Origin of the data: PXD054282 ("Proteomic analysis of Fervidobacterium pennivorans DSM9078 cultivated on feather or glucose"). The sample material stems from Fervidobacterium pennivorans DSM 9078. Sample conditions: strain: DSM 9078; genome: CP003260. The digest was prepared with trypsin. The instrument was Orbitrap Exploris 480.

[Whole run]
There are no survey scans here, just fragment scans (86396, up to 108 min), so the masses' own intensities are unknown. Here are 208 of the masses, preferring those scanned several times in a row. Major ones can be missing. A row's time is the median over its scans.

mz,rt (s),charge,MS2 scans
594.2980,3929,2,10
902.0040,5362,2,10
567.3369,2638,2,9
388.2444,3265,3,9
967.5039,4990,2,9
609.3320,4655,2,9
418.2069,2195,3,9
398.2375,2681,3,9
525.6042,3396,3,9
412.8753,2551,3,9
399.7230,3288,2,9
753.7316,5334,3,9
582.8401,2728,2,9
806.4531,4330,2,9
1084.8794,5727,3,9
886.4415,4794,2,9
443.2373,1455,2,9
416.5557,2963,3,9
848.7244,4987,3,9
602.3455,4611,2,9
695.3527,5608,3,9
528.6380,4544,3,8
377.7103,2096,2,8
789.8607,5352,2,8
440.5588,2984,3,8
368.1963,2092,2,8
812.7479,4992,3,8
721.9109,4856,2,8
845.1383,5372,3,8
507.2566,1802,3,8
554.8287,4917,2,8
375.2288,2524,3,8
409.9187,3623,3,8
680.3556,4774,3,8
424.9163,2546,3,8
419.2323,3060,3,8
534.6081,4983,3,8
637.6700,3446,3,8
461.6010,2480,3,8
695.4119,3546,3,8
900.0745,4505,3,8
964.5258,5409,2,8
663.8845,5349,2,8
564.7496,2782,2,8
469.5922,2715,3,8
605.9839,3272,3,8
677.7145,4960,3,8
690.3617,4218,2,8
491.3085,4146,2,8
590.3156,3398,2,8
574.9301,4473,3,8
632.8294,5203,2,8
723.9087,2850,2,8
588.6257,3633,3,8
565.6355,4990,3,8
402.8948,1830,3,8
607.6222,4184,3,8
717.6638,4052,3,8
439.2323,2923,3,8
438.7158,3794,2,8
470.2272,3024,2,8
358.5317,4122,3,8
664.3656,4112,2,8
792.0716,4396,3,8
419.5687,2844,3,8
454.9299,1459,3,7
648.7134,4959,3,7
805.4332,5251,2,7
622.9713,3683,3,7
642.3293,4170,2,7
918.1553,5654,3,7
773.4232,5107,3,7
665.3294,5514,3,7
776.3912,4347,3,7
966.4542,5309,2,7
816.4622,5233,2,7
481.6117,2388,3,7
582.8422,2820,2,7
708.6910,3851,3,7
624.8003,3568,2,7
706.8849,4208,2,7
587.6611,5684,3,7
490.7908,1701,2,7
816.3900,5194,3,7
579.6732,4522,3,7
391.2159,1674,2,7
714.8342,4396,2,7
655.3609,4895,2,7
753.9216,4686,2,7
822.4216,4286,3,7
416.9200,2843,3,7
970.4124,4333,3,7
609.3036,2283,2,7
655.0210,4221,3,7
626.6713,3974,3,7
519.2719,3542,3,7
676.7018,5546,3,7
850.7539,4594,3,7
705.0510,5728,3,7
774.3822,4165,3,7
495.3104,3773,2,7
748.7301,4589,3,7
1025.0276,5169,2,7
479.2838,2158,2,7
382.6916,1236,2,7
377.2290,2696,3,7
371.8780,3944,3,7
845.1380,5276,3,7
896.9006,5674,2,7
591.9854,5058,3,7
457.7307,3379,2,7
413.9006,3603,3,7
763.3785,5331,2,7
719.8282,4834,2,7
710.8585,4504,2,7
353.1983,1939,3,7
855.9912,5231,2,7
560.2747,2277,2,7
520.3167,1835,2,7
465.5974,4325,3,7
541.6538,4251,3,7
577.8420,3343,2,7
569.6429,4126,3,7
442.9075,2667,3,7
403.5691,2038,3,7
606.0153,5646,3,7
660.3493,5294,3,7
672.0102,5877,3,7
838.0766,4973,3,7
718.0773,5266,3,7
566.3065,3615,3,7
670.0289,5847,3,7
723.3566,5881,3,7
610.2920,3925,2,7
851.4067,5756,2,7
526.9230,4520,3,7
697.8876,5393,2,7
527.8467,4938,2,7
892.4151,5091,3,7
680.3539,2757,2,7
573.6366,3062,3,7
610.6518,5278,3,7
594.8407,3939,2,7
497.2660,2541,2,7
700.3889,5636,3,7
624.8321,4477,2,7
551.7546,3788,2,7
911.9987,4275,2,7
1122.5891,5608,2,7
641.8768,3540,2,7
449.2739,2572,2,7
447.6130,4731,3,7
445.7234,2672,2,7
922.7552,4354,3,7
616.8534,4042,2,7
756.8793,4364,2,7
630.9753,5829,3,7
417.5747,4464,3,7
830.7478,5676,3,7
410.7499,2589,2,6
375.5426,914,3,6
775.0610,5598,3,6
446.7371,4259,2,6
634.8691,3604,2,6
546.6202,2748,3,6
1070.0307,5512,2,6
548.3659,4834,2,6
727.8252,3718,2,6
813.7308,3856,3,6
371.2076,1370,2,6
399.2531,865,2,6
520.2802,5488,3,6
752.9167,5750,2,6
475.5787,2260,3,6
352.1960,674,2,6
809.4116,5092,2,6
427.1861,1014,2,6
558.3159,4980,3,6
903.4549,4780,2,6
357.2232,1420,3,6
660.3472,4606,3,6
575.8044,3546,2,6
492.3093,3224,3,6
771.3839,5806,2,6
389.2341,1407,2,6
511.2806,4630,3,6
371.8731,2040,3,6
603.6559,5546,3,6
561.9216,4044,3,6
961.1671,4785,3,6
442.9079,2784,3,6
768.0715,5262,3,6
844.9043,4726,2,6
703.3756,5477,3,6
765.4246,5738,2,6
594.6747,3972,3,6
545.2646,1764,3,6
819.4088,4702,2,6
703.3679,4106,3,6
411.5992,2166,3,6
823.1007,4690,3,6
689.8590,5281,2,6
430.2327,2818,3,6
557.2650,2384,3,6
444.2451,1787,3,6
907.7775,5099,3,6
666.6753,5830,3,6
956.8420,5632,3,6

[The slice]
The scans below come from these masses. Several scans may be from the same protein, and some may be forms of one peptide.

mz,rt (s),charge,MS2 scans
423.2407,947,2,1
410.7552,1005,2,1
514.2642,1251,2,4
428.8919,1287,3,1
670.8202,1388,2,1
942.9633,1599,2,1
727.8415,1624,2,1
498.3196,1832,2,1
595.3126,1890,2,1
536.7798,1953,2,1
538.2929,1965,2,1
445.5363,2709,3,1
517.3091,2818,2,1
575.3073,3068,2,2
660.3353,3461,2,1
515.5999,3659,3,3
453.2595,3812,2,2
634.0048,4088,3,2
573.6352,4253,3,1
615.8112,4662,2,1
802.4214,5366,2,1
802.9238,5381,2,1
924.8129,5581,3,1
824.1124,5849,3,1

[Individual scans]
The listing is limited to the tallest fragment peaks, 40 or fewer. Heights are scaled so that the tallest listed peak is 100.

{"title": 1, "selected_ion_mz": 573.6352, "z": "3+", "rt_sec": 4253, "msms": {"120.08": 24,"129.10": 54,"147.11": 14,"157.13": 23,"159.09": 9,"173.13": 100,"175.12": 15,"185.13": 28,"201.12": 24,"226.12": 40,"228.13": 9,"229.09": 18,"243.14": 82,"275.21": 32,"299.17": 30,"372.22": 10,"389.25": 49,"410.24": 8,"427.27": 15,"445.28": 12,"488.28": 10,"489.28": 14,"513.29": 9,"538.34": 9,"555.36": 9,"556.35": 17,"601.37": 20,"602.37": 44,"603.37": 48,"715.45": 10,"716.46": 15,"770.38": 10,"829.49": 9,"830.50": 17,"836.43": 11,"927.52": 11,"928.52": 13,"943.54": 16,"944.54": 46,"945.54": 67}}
Peak annotations: {"129.10": "y(1)-H2O", "147.11": "y(1)", "159.09": "imm(W)", "513.29": "b(4)", "770.38": "b(6)", "836.43": "y(7)"}
Candidate: HYVLEQISGPVYWK
Certainty: good, 90%

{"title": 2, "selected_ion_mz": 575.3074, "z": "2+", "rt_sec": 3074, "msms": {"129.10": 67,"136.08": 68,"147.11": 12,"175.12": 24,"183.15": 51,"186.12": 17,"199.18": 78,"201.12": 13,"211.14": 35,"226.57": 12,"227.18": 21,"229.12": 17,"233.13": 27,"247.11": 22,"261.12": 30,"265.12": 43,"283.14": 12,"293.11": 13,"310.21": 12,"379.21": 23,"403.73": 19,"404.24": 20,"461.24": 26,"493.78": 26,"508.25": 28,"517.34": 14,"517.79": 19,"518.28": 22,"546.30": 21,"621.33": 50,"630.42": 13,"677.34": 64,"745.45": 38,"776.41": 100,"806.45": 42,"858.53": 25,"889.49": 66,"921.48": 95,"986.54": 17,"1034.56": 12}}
Peak annotations: {"136.08": "imm(Y)", "175.12": "y(1)", "233.13": "a(2)", "261.12": "b(2)", "310.21": "PIV internal", "493.78": "y(9)++", "546.30": "y(5)", "677.34": "y(6)", "776.41": "y(7)", "889.49": "y(8)", "986.54": "y(9)"}
Candidate: YPIVMNSVAR
Certainty: firm, 99%
Looks chimeric with: EYIDILKEK, 2+, precursor 575.82. Ions: y(1) 147.11, b(2) 293.11, y(4) 517.34, y(5) 630.42, y(6) 745.45, y(7) 858.53

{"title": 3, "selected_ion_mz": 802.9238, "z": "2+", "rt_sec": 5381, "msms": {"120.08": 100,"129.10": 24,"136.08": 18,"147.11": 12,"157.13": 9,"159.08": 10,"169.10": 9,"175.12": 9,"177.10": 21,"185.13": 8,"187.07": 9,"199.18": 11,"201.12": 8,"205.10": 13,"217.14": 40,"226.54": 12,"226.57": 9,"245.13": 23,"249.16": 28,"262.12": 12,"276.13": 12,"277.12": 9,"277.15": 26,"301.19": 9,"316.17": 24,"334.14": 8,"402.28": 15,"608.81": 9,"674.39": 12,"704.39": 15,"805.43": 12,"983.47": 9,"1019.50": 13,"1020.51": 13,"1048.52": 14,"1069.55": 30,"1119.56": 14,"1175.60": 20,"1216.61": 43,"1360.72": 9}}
Peak annotations: {"120.08": "imm(F)", "129.10": "y(1)-H2O", "147.11": "y(1)", "217.14": "a(2)", "245.13": "b(2)", "301.19": "y(3)", "316.17": "b(3)", "1019.50": "y(9)", "1020.51": "y(9) M+1", "1175.60": "y(11)"}
Candidate: MIALGVDEFVEVGPK at M+1
Certainty: good, 85%

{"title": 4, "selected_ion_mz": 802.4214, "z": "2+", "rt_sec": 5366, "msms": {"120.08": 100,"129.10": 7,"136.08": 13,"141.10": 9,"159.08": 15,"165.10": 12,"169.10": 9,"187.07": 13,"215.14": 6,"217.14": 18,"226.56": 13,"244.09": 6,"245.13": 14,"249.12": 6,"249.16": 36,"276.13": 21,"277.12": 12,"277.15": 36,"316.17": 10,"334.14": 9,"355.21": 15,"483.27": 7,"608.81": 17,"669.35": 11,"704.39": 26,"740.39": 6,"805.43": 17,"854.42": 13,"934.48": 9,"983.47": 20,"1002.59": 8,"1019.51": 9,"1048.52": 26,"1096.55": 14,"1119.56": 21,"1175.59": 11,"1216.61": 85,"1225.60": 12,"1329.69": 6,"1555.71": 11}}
Peak annotations: {"120.08": "imm(F)", "129.10": "y(1)-H2O", "217.14": "a(2)", "245.13": "b(2)", "316.17": "b(3)", "1019.51": "y(9)", "1175.59": "y(11)"}
Candidate: MIALGVDEFVEVGPK
Certainty: good, 90%
Looks chimeric with: DAFQFEISNEEIENAWQHAK, 3+, precursor 802.70. Ions: b(2) 187.07, b(3) 334.14, y(3) 355.21, y(4) 483.27, y(5) 669.35, y(6) 740.39, y(7) 854.42, y(8) 983.47, y(9) 1096.55, y(10) 1225.60, y(13) 1555.71

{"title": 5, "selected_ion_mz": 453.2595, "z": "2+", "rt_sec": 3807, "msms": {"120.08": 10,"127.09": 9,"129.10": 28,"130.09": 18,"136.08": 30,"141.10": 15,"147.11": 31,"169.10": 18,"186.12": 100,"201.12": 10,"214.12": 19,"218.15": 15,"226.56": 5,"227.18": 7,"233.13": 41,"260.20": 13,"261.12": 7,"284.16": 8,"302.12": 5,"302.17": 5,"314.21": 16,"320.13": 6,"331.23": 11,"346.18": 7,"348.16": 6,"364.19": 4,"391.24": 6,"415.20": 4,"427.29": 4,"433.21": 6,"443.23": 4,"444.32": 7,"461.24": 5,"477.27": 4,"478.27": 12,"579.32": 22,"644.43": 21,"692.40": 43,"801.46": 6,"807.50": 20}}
Peak annotations: {"129.10": "y(1)-H2O", "130.09": "y(1)-NH3", "147.11": "y(1)", "186.12": "a(2)", "214.12": "b(2)", "260.20": "y(2)", "314.21": "VLT internal", "320.13": "TSM internal", "391.24": "y(3)", "461.24": "y(4)-NH3", "478.27": "y(4)", "579.32": "y(5)", "692.40": "y(6)"}
Candidate: NVLTSMLK
Certainty: firm, 99%

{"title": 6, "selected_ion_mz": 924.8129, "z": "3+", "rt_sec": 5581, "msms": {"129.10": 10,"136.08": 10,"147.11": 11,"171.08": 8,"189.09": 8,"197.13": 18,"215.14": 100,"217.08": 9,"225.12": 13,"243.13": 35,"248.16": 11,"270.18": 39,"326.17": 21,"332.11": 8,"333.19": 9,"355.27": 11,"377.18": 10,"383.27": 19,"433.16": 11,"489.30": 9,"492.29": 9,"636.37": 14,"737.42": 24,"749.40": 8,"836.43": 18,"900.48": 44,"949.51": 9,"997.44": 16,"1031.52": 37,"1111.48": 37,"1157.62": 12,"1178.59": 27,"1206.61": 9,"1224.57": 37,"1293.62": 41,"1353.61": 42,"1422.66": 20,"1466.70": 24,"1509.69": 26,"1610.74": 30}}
Peak annotations: {"129.10": "y(1)-H2O", "136.08": "imm(Y)", "147.11": "y(1)", "215.14": "a(2)", "225.12": "b(2)-H2O", "243.13": "b(2)", "326.17": "b(3)-H2O", "333.19": "y(2)", "749.40": "y(6)", "836.43": "y(7)", "949.51": "y(8)", "1157.62": "y(19)++", "1206.61": "y(10)"}
Candidate: EITDPEQIKHYVLEQISGPVYWK
Certainty: good, 90%
Looks chimeric with: IGVLLELNC(cam)ETDFVAR, 2+, precursor 924.98. Ions: b(3) 270.18, b(4) 383.27, y(4) 492.29, y(8) 997.44, y(9) 1111.48, y(10) 1224.57, y(11) 1353.61, y(12) 1466.70

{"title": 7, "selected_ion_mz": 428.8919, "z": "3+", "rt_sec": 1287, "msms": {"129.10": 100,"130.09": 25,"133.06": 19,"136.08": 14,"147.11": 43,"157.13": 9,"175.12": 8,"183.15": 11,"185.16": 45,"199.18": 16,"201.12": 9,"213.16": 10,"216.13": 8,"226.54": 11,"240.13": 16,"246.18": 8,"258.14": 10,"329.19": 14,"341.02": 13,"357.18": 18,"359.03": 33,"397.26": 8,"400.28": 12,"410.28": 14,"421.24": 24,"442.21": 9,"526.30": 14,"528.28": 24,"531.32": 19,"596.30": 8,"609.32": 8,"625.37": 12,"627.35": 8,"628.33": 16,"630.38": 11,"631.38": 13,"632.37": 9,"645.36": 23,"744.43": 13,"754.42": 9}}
Peak annotations: {"129.10": "y(1)-H2O", "130.09": "y(1)-NH3", "147.11": "y(1)", "240.13": "b(2)-H2O", "258.14": "b(2)", "397.26": "y(3)", "442.21": "b(4)-H2O", "526.30": "y(4)", "625.37": "y(5)", "754.42": "y(6)"}
Candidate: EKMAAEVEHIK
Certainty: firm, 99%

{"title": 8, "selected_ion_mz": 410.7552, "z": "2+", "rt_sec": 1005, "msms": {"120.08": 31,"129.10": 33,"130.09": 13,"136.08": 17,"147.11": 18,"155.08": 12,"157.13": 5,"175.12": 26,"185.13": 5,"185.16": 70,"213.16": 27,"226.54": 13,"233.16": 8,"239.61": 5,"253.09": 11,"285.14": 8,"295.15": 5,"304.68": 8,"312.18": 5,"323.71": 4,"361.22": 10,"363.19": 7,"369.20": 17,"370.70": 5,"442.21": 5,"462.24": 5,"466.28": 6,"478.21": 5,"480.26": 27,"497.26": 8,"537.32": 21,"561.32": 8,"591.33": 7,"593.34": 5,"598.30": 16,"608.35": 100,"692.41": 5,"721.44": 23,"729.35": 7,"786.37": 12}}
Peak annotations: {"129.10": "y(1)-H2O", "130.09": "y(1)-NH3", "136.08": "imm(Y)", "147.11": "y(1)", "157.13": "LA-CO internal", "185.13": "LA internal", "185.16": "a(2)", "213.16": "b(2)", "304.68": "y(5)++", "361.22": "y(6)++", "462.24": "AAYR internal", "466.28": "y(3)", "537.32": "y(4)", "591.33": "y(5)-NH3", "608.35": "y(5)", "721.44": "y(6)"}
Candidate: VLAAYRK
Certainty: firm, 99%

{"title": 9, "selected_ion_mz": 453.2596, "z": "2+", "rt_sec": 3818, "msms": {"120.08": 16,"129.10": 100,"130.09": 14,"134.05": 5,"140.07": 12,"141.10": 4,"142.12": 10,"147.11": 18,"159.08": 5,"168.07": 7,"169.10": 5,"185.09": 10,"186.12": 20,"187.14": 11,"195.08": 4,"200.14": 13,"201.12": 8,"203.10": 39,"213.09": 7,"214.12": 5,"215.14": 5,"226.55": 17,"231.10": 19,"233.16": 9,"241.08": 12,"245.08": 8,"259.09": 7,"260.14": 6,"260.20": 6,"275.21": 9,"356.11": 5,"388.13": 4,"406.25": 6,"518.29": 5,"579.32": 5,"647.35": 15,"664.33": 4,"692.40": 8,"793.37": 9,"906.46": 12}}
The same precursor as scan 5 and at about the same time. Recurring here: that scan's b(2), y(1), y(2), y(5) and y(6).
Peak annotations: {"129.10": "y(1)-H2O", "130.09": "y(1)-NH3", "147.11": "y(1)", "186.12": "a(2)", "214.12": "b(2)", "260.20": "y(2)", "579.32": "y(5)", "692.40": "y(6)"}
Candidate: NVLTSMLK
Certainty: firm, 98%

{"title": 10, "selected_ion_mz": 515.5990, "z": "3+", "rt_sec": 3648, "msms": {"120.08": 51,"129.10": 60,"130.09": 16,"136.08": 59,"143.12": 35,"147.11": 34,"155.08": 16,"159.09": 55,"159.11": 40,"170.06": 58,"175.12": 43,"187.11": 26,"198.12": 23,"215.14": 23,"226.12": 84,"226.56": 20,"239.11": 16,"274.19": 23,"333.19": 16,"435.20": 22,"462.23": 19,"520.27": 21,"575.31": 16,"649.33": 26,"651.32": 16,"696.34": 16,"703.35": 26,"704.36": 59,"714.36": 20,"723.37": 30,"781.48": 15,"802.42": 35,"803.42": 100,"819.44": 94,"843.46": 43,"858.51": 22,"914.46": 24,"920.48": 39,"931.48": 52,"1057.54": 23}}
Peak annotations: {"120.08": "imm(F)", "159.11": "a(2)", "175.12": "y(1)", "187.11": "b(2)", "226.12": "b(3)-H2O", "333.19": "y(3)", "462.23": "y(4)", "520.27": "y(9)-H2O++", "575.31": "y(5)", "714.36": "y(13)-H2O++", "723.37": "y(13)++", "819.44": "y(7)", "920.48": "y(8)", "1057.54": "y(9)"}
Candidate: VSGPFHTPFLESAR
Certainty: firm, 99%

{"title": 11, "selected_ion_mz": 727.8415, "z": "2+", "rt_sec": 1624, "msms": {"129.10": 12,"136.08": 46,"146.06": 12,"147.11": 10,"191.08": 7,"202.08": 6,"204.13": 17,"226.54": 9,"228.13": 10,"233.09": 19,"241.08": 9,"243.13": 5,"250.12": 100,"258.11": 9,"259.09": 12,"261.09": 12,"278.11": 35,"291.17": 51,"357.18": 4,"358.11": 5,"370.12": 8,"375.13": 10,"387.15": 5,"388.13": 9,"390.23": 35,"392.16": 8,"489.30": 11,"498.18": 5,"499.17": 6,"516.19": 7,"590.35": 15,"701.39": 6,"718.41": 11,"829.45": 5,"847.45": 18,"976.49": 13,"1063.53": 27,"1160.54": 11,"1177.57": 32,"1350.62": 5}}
Peak annotations: {"129.10": "y(1)-H2O", "136.08": "imm(Y)", "147.11": "y(1)", "202.08": "NS internal", "204.13": "y(2)", "241.08": "EE-H2O internal", "250.12": "a(2)", "258.11": "EQ internal", "259.09": "EE internal", "261.09": "b(2)-NH3", "278.11": "b(2)", "291.17": "y(3)", "375.13": "b(3)-NH3", "387.15": "EEQ internal", "390.23": "y(4)", "392.16": "b(3)", "489.30": "y(5)", "590.35": "y(6)", "701.39": "y(7)-NH3", "718.41": "y(7)", "829.45": "y(8)-H2O", "847.45": "y(8)", "976.49": "y(9)", "1063.53": "y(10)", "1160.54": "y(11)-NH3", "1177.57": "y(11)"}
Candidate: NYNSEEQTVVSGK
Certainty: firm, 99%

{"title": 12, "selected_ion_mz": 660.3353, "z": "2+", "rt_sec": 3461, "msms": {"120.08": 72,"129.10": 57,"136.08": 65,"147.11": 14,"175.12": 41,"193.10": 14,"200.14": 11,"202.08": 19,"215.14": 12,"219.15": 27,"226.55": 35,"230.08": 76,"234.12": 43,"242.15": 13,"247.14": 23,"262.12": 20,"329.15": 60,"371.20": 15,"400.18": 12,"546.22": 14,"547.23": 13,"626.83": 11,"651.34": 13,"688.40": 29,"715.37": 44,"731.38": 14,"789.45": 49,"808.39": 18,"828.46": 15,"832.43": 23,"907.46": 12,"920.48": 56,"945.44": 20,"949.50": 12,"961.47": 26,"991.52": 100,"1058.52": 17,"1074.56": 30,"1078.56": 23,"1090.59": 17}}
Peak annotations: {"175.12": "y(1)", "202.08": "a(2)", "230.08": "b(2)", "329.15": "b(3)", "400.18": "b(4)", "688.40": "y(6)", "789.45": "y(7)", "920.48": "y(8)", "991.52": "y(9)", "1090.59": "y(10)"}
Candidate: NDVAMTGEITLR
Certainty: firm, 99%

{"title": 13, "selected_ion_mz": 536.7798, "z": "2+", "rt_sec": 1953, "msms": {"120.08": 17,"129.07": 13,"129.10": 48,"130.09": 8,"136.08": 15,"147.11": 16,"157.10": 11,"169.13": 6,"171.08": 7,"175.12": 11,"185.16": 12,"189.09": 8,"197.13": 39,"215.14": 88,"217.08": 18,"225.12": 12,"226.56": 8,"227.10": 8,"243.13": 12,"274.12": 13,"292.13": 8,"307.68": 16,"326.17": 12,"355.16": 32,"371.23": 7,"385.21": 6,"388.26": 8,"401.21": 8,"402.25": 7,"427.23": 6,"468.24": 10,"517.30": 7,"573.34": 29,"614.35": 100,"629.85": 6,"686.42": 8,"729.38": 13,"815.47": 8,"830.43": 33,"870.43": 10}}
Relative to scan 6, this peptide measures about 1699.87 Da lighter. The peaks in common include that scan's b(2) and y(1). Shifted by that mass, divided by the ion's charge: that scan's y(19)++ to 307.68 (y(5)++ here).
Peak annotations: {"129.10": "y(1)-H2O", "130.09": "y(1)-NH3", "147.11": "y(1)", "189.09": "TD-CO internal", "215.14": "a(2)", "217.08": "TD internal", "225.12": "b(2)-H2O", "227.10": "PE internal", "243.13": "b(2)", "307.68": "y(5)++", "326.17": "b(3)-H2O", "355.16": "PEQ internal", "371.23": "y(3)-NH3", "388.26": "y(3)", "468.24": "PEQI internal", "517.30": "y(4)", "614.35": "y(5)", "729.38": "y(6)", "830.43": "y(7)"}
Candidate: EITDPEQIK
Certainty: firm, 99%

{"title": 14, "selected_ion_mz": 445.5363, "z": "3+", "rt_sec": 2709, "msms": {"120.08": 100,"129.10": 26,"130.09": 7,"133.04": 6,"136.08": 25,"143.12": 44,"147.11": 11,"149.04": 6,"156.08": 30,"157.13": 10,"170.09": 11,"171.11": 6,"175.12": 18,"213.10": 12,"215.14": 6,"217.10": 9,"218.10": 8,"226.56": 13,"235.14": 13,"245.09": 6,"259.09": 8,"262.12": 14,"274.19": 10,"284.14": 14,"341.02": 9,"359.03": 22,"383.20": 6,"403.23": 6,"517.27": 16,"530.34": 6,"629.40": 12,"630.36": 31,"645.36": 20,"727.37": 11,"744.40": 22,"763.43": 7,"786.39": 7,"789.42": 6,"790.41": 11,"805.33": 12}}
Peak annotations: {"120.08": "imm(F)", "133.04": "a(1)", "156.08": "y(1)", "213.10": "y(2)", "284.14": "y(3)", "383.20": "y(4)", "805.33": "b(6)"}
Candidate: C(cam)FREPDFVAGH
Certainty: firm, 99%

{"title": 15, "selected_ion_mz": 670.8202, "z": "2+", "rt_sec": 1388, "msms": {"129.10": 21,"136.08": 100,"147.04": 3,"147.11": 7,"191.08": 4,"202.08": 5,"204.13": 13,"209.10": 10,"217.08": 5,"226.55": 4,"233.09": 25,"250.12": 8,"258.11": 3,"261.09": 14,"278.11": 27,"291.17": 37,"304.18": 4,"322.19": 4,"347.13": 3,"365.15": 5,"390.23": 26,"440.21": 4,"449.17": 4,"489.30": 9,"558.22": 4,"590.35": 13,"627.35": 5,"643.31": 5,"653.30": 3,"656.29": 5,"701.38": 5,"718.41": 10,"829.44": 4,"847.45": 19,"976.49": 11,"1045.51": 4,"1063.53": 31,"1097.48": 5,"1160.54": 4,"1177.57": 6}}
Compared with scan 11, this peptide measures about 114.04 Da lighter. Shared peaks include that scan's y(4), y(5), y(6), y(7), y(8), y(9), y(10) and y(11). Moved by the same mass: scan 11's b(3) to 278.11 (b(2) here).
Peak annotations: {"129.10": "y(1)-H2O", "136.08": "imm(Y)", "147.11": "y(1)", "202.08": "NS internal", "204.13": "y(2)", "217.08": "SE internal", "250.12": "a(2)", "258.11": "EQ internal", "261.09": "b(2)-NH3", "278.11": "b(2)", "291.17": "y(3)", "347.13": "b(3)-H2O", "365.15": "b(3)", "390.23": "y(4)", "489.30": "y(5)", "590.35": "y(6)", "701.38": "y(7)-NH3", "718.41": "y(7)", "829.44": "y(8)-H2O", "847.45": "y(8)", "976.49": "y(9)", "1045.51": "y(10)-H2O", "1063.53": "y(10)", "1160.54": "y(11)-NH3", "1177.57": "y(11)"}
Candidate: YNSEEQTVVSGK
Certainty: firm, 99%

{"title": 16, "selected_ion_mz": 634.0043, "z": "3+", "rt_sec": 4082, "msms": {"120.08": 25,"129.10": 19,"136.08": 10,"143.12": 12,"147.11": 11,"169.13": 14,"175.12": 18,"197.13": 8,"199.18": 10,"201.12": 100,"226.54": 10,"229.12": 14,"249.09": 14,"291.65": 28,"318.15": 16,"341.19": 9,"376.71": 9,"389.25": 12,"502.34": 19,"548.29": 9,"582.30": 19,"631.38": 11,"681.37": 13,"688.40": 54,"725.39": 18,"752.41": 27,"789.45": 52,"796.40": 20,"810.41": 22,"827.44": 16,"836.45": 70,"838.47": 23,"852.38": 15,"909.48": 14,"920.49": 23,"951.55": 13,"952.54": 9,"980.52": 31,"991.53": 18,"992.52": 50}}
Relative to scan 12, the neutral mass is about 580.34 Da heavier. The peaks in common include scan 12's y(1), y(6), y(7), y(8) and y(9). Shifted by that mass: scan 12's b(2) to 810.41 (b(7) here), b(3) to 909.48 (b(8) here), b(4) to 980.52 (b(9) here).
Peak annotations: {"169.13": "PV-CO internal", "175.12": "y(1)", "197.13": "PV internal", "201.12": "a(2)", "229.12": "b(2)", "389.25": "y(3)", "502.34": "y(4)", "582.30": "PVRND internal", "631.38": "y(5)", "681.37": "PVRNDV internal", "688.40": "y(6)", "789.45": "y(7)", "810.41": "b(7)", "827.44": "y(15)-H2O++", "836.45": "y(15)++", "909.48": "b(8)", "920.49": "y(8)", "980.52": "b(9)", "991.53": "y(9)"}
Candidate: DIPVRNDVAMTGEITLR
Certainty: firm, 99%

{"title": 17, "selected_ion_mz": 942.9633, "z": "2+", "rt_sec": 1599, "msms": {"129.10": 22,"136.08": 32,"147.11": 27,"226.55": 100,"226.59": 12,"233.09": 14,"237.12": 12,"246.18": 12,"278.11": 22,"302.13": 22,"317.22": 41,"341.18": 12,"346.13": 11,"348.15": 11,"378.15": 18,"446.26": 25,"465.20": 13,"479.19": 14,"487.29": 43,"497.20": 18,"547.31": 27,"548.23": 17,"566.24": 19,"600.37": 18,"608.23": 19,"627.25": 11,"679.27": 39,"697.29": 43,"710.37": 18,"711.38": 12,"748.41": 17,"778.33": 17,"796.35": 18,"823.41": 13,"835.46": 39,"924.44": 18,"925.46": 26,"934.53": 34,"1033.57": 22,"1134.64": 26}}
Against scan 15, this peptide measures about 544.29 Da heavier. The peaks in common include scan 15's b(2) and y(1). Moved by the same mass: scan 15's y(2) to 748.41 (y(7) here), y(3) to 835.46 (y(8) here), y(4) to 934.53 (y(9) here), y(5) to 1033.57 (y(10) here), y(6) to 1134.64 (y(11) here).
Peak annotations: {"129.10": "y(1)-H2O", "136.08": "imm(Y)", "147.11": "y(1)", "278.11": "b(2)", "346.13": "SEE internal", "748.41": "y(7)", "835.46": "y(8)", "934.53": "y(9)", "1033.57": "y(10)", "1134.64": "y(11)"}
Candidate: YNSEEQTVVSGKSESIK
Certainty: good, 90%

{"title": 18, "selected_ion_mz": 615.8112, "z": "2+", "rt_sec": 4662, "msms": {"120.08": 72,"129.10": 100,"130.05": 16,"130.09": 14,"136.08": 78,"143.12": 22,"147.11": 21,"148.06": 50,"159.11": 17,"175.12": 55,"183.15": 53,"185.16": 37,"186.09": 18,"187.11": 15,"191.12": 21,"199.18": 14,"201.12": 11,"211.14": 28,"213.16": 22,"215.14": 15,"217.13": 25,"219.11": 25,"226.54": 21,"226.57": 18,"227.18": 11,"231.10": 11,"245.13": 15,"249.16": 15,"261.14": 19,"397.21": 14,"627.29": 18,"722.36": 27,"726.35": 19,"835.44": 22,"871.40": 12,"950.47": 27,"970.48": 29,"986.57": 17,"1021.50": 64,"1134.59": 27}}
Relative to scan 10, this peptide measures about 314.17 Da lighter. Shared peaks include scan 10's b(2). Shifted by that mass: scan 10's y(4) to 148.06 (y(1) here), y(5) to 261.14 (y(2) here).
Peak annotations: {"120.08": "imm(F)", "130.05": "y(1)-H2O", "148.06": "y(1)", "159.11": "a(2)", "187.11": "b(2)", "261.14": "y(2)", "726.35": "b(7)", "970.48": "b(9)"}
Candidate: VSGPFHTPFLE
Certainty: fair, 75%

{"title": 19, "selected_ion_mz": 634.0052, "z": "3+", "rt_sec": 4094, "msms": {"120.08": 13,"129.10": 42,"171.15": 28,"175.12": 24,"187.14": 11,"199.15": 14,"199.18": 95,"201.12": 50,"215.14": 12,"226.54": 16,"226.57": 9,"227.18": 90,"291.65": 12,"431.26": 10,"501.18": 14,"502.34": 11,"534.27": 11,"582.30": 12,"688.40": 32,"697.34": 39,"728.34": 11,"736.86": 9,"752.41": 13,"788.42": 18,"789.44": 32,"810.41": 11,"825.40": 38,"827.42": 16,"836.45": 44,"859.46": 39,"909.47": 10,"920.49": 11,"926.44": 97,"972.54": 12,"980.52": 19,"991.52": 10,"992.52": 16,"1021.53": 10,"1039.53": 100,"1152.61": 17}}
The same precursor as scan 16 and at about the same time. Recurring here: scan 16's b(9), y(1), y(4), y(6), y(7), y(8), y(9) and y(15)++.
Peak annotations: {"175.12": "y(1)", "201.12": "a(2)", "502.34": "y(4)", "582.30": "PVRND internal", "688.40": "y(6)", "789.44": "y(7)", "810.41": "b(7)", "836.45": "y(15)++", "920.49": "y(8)", "980.52": "b(9)", "991.52": "y(9)"}
Candidate: DIPVRNDVAMTGEITLR
Certainty: firm, 99%
Looks chimeric with: ILLTQYEMVR, 2+, precursor 633.35. Ions: b(2) 227.18, y(4) 534.27, y(5) 697.34, y(6) 825.40, y(7) 926.44, y(8) 1039.53, y(9) 1152.61

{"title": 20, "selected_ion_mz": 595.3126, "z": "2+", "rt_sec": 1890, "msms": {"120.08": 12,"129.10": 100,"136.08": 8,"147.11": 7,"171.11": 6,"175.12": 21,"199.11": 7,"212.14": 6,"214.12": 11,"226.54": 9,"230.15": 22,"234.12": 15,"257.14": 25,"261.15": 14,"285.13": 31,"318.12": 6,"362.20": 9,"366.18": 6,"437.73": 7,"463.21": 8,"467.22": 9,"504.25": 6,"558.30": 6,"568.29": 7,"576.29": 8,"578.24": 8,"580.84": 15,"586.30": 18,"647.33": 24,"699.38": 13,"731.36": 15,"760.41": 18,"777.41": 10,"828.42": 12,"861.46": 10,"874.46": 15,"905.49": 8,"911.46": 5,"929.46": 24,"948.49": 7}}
Peak annotations: {"120.08": "imm(F)", "257.14": "a(2)", "261.15": "y(2)", "285.13": "b(2)", "362.20": "y(3)", "558.30": "a(5)", "568.29": "b(5)-H2O", "586.30": "b(5)", "699.38": "b(6)", "828.42": "b(7)", "905.49": "y(8)", "911.46": "b(8)-H2O", "929.46": "b(8)"}
Candidate: HFSTLIETKN
Certainty: firm, 99%

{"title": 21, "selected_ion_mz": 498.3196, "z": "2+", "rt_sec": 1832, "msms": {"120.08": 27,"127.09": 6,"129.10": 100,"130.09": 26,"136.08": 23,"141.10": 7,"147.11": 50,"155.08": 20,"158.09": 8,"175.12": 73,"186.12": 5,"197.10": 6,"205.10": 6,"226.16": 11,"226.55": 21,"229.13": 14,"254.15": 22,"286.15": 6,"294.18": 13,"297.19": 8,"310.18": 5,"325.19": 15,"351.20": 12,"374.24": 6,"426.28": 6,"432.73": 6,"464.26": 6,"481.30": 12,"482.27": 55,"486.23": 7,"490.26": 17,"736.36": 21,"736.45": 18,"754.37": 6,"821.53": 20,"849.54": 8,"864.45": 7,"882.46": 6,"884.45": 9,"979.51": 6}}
Peak annotations: {"129.10": "y(1)-H2O", "130.09": "y(1)-NH3", "147.11": "y(1)", "197.10": "b(2)-NH3", "374.24": "y(4)", "426.28": "b(4)", "736.45": "b(8)", "821.53": "a(9)", "849.54": "b(9)"}
Candidate: GRVLPVGGIK
Certainty: good, 90%

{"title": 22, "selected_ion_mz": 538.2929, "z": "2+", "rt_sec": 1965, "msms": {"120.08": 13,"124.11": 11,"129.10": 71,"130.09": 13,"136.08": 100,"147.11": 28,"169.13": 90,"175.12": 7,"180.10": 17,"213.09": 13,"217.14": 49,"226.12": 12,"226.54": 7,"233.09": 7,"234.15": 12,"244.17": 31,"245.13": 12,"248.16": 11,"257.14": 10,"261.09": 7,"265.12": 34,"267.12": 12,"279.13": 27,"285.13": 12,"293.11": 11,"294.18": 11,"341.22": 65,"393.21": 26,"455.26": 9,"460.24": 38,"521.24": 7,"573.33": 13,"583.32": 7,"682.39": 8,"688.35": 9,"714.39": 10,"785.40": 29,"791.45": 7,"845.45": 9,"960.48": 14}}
Relative to scan 20, this peptide measures about 114.04 Da lighter. Recurring here: that scan's b(2). Moved by the same mass: scan 20's y(2) to 147.11 (y(1) here), y(3) to 248.16 (y(2) here), y(8) to 791.45 (y(7) here).
Peak annotations: {"120.08": "imm(F)", "129.10": "y(1)-H2O", "130.09": "y(1)-NH3", "147.11": "y(1)", "248.16": "y(2)", "257.14": "a(2)", "285.13": "b(2)", "791.45": "y(7)"}
Candidate: HFSTLIETK
Certainty: good, 90%

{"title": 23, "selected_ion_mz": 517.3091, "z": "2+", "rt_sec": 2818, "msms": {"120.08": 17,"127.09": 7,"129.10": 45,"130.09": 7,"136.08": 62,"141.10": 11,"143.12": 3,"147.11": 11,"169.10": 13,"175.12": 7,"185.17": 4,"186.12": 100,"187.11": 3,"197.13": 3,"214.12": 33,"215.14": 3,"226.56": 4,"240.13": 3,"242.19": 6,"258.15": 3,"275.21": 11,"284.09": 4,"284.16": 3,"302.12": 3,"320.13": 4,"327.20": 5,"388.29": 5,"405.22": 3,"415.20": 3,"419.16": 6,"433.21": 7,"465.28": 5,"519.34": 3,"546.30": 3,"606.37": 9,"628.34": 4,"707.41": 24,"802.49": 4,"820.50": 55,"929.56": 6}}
Relative to scan 9, this peptide measures about 128.10 Da heavier. Shared peaks include scan 9's b(2) and y(1). Shifted by that mass: scan 9's y(2) to 388.29 (y(3) here), y(5) to 707.41 (y(6) here), y(6) to 820.50 (y(7) here).
Peak annotations: {"129.10": "y(1)-H2O", "130.09": "y(1)-NH3", "147.11": "y(1)", "186.12": "a(2)", "214.12": "b(2)", "242.19": "LK internal", "275.21": "y(2)", "302.12": "TSM-H2O internal", "320.13": "TSM internal", "327.20": "b(3)", "388.29": "y(3)", "433.21": "LTSM internal", "519.34": "y(4)", "606.37": "y(5)", "707.41": "y(6)", "802.49": "y(7)-H2O", "820.50": "y(7)"}
Candidate: NVLTSMLKK
Certainty: firm, 99%

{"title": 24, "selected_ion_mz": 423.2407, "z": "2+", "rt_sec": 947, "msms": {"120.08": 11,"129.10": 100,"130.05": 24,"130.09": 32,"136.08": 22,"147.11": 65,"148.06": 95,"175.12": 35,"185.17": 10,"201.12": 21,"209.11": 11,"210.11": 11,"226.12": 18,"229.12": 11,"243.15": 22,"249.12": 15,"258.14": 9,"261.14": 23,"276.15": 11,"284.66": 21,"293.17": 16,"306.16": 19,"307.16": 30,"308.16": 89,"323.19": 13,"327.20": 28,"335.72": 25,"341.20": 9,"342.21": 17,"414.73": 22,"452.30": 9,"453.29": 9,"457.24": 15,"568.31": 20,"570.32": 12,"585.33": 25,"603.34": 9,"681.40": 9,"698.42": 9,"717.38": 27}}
Peak annotations: {"129.10": "y(1)-H2O", "130.09": "y(1)-NH3", "147.11": "y(1)", "226.12": "b(2)-NH3", "243.15": "b(2)", "258.14": "y(2)-H2O", "276.15": "y(2)", "342.21": "b(3)", "414.73": "prec-NH3++", "457.24": "b(4)", "570.32": "b(5)", "603.34": "y(5)"}
Candidate: NKVDLEK
Certainty: good, 90%

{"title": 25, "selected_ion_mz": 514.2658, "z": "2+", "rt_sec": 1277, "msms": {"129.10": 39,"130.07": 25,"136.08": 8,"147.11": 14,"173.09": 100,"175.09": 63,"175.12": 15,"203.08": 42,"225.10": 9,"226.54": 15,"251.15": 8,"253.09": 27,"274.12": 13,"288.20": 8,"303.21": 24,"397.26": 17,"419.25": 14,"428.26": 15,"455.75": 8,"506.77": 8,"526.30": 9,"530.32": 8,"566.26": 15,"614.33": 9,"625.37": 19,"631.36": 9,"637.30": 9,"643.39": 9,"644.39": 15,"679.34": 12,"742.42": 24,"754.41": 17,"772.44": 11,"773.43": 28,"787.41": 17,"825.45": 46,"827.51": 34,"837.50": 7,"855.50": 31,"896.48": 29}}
Against scan 7, this peptide measures about 257.14 Da lighter. Shared peaks include that scan's y(1), y(3), y(4), y(5) and y(6).
Peak annotations: {"129.10": "y(1)-H2O", "147.11": "y(1)", "175.09": "a(2)", "203.08": "b(2)", "274.12": "b(3)", "397.26": "y(3)", "526.30": "y(4)", "625.37": "y(5)", "754.41": "y(6)", "825.45": "y(7)", "896.48": "y(8)"}
Candidate: MAAEVEHIK
Certainty: firm, 99%

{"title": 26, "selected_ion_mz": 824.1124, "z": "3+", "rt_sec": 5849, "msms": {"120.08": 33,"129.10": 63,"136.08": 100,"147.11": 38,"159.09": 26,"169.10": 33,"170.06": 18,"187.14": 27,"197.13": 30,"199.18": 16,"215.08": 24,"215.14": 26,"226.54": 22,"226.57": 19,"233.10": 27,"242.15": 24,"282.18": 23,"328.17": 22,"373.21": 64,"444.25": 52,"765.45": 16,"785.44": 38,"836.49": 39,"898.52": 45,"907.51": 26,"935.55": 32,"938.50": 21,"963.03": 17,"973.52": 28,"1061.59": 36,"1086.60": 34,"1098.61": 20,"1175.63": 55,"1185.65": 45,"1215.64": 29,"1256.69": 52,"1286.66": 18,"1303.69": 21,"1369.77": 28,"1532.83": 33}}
Peak annotations: {"120.08": "imm(F)", "129.10": "y(1)-H2O", "136.08": "imm(Y)", "147.11": "y(1)", "169.10": "PA internal", "187.14": "a(2)", "197.13": "b(2)-H2O", "215.14": "b(2)", "282.18": "PAI internal", "765.45": "y(6)", "836.49": "y(7)", "907.51": "y(16)++", "935.55": "y(8)", "938.50": "b(9)", "963.03": "y(17)-NH3++", "1098.61": "y(9)", "1185.65": "y(10)", "1256.69": "y(11)", "1369.77": "y(12)", "1532.83": "y(13)"}
Candidate: LTENAQPAIYLASYVAFTELKK
Certainty: firm, 99%
Looks chimeric with: MTLQNYIDLIAPEK, 2+, precursor 824.93. Ions: b(2) 233.10, y(3) 373.21, y(4) 444.25, y(7) 785.44, y(8) 898.52, y(9) 1061.59, y(10) 1175.63, y(11) 1303.69

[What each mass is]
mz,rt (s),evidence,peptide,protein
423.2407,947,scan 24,NKVDLEK,lon
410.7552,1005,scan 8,VLAAYRK,lon
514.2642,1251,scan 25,MAAEVEHIK,Malonyl CoA-acyl carrier protein transacylase (H9UBV7)
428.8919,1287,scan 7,EKMAAEVEHIK,Malonyl CoA-acyl carrier protein transacylase (H9UBV7)
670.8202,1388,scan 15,YNSEEQTVVSGK,Malonyl CoA-acyl carrier protein transacylase (H9UBV7)
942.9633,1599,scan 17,YNSEEQTVVSGKSESIK,Malonyl CoA-acyl carrier protein transacylase (H9UBV7)
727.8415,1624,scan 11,NYNSEEQTVVSGK,Malonyl CoA-acyl carrier protein transacylase (H9UBV7)
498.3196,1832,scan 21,GRVLPVGGIK,lon
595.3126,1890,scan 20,HFSTLIETKN,Malonyl CoA-acyl carrier protein transacylase (H9UBV7)
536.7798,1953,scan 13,EITDPEQIK,Malonyl CoA-acyl carrier protein transacylase (H9UBV7)
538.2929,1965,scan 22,HFSTLIETK,Malonyl CoA-acyl carrier protein transacylase (H9UBV7)
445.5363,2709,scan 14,C(cam)FREPDFVAGH,Malonyl CoA-acyl carrier protein transacylase (H9UBV7)
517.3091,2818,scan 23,NVLTSMLKK,Malonyl CoA-acyl carrier protein transacylase (H9UBV7)
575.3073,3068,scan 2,YPIVMNSVAR,Malonyl CoA-acyl carrier protein transacylase (H9UBV7)
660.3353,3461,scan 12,NDVAMTGEITLR,lon
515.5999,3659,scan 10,VSGPFHTPFLESAR,Malonyl CoA-acyl carrier protein transacylase (H9UBV7)
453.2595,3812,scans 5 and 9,NVLTSMLK,Malonyl CoA-acyl carrier protein transacylase (H9UBV7)
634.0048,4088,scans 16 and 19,DIPVRNDVAMTGEITLR,lon
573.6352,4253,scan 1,HYVLEQISGPVYWK,Malonyl CoA-acyl carrier protein transacylase (H9UBV7)
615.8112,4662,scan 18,VSGPFHTPFLE (uncertain),"Malonyl CoA-acyl carrier protein transacylase (H9UBV7), if the peptide is right"
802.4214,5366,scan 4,MIALGVDEFVEVGPK,Malonyl CoA-acyl carrier protein transacylase (H9UBV7)
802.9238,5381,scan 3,MIALGVDEFVEVGPK at M+1,Malonyl CoA-acyl carrier protein transacylase (H9UBV7)
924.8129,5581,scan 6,EITDPEQIKHYVLEQISGPVYWK,Malonyl CoA-acyl carrier protein transacylase (H9UBV7)
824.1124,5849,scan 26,LTENAQPAIYLASYVAFTELKK,Malonyl CoA-acyl carrier protein transacylase (H9UBV7)

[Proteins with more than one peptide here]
- Scans 1, 2, 3, 4, 5, 6, 7, 9, 10, 11, 13, 14, 15, 17, 20, 22, 23, 25 and 26: 17 peptides of Malonyl CoA-acyl carrier protein transacylase (Ferpe_0888, H9UBV7). These scans cover residues 55-87, 153-170, 188-212, 218-250, 256-279 and 286-295 of its 304 residues. Scan 18 may belong here too.
- Scans 8, 12, 16, 19, 21 and 24: 5 peptides of Lon protease (lon, H9UA14). These scans cover residues 717-743, 746-752 and 763-769 of its 822 residues.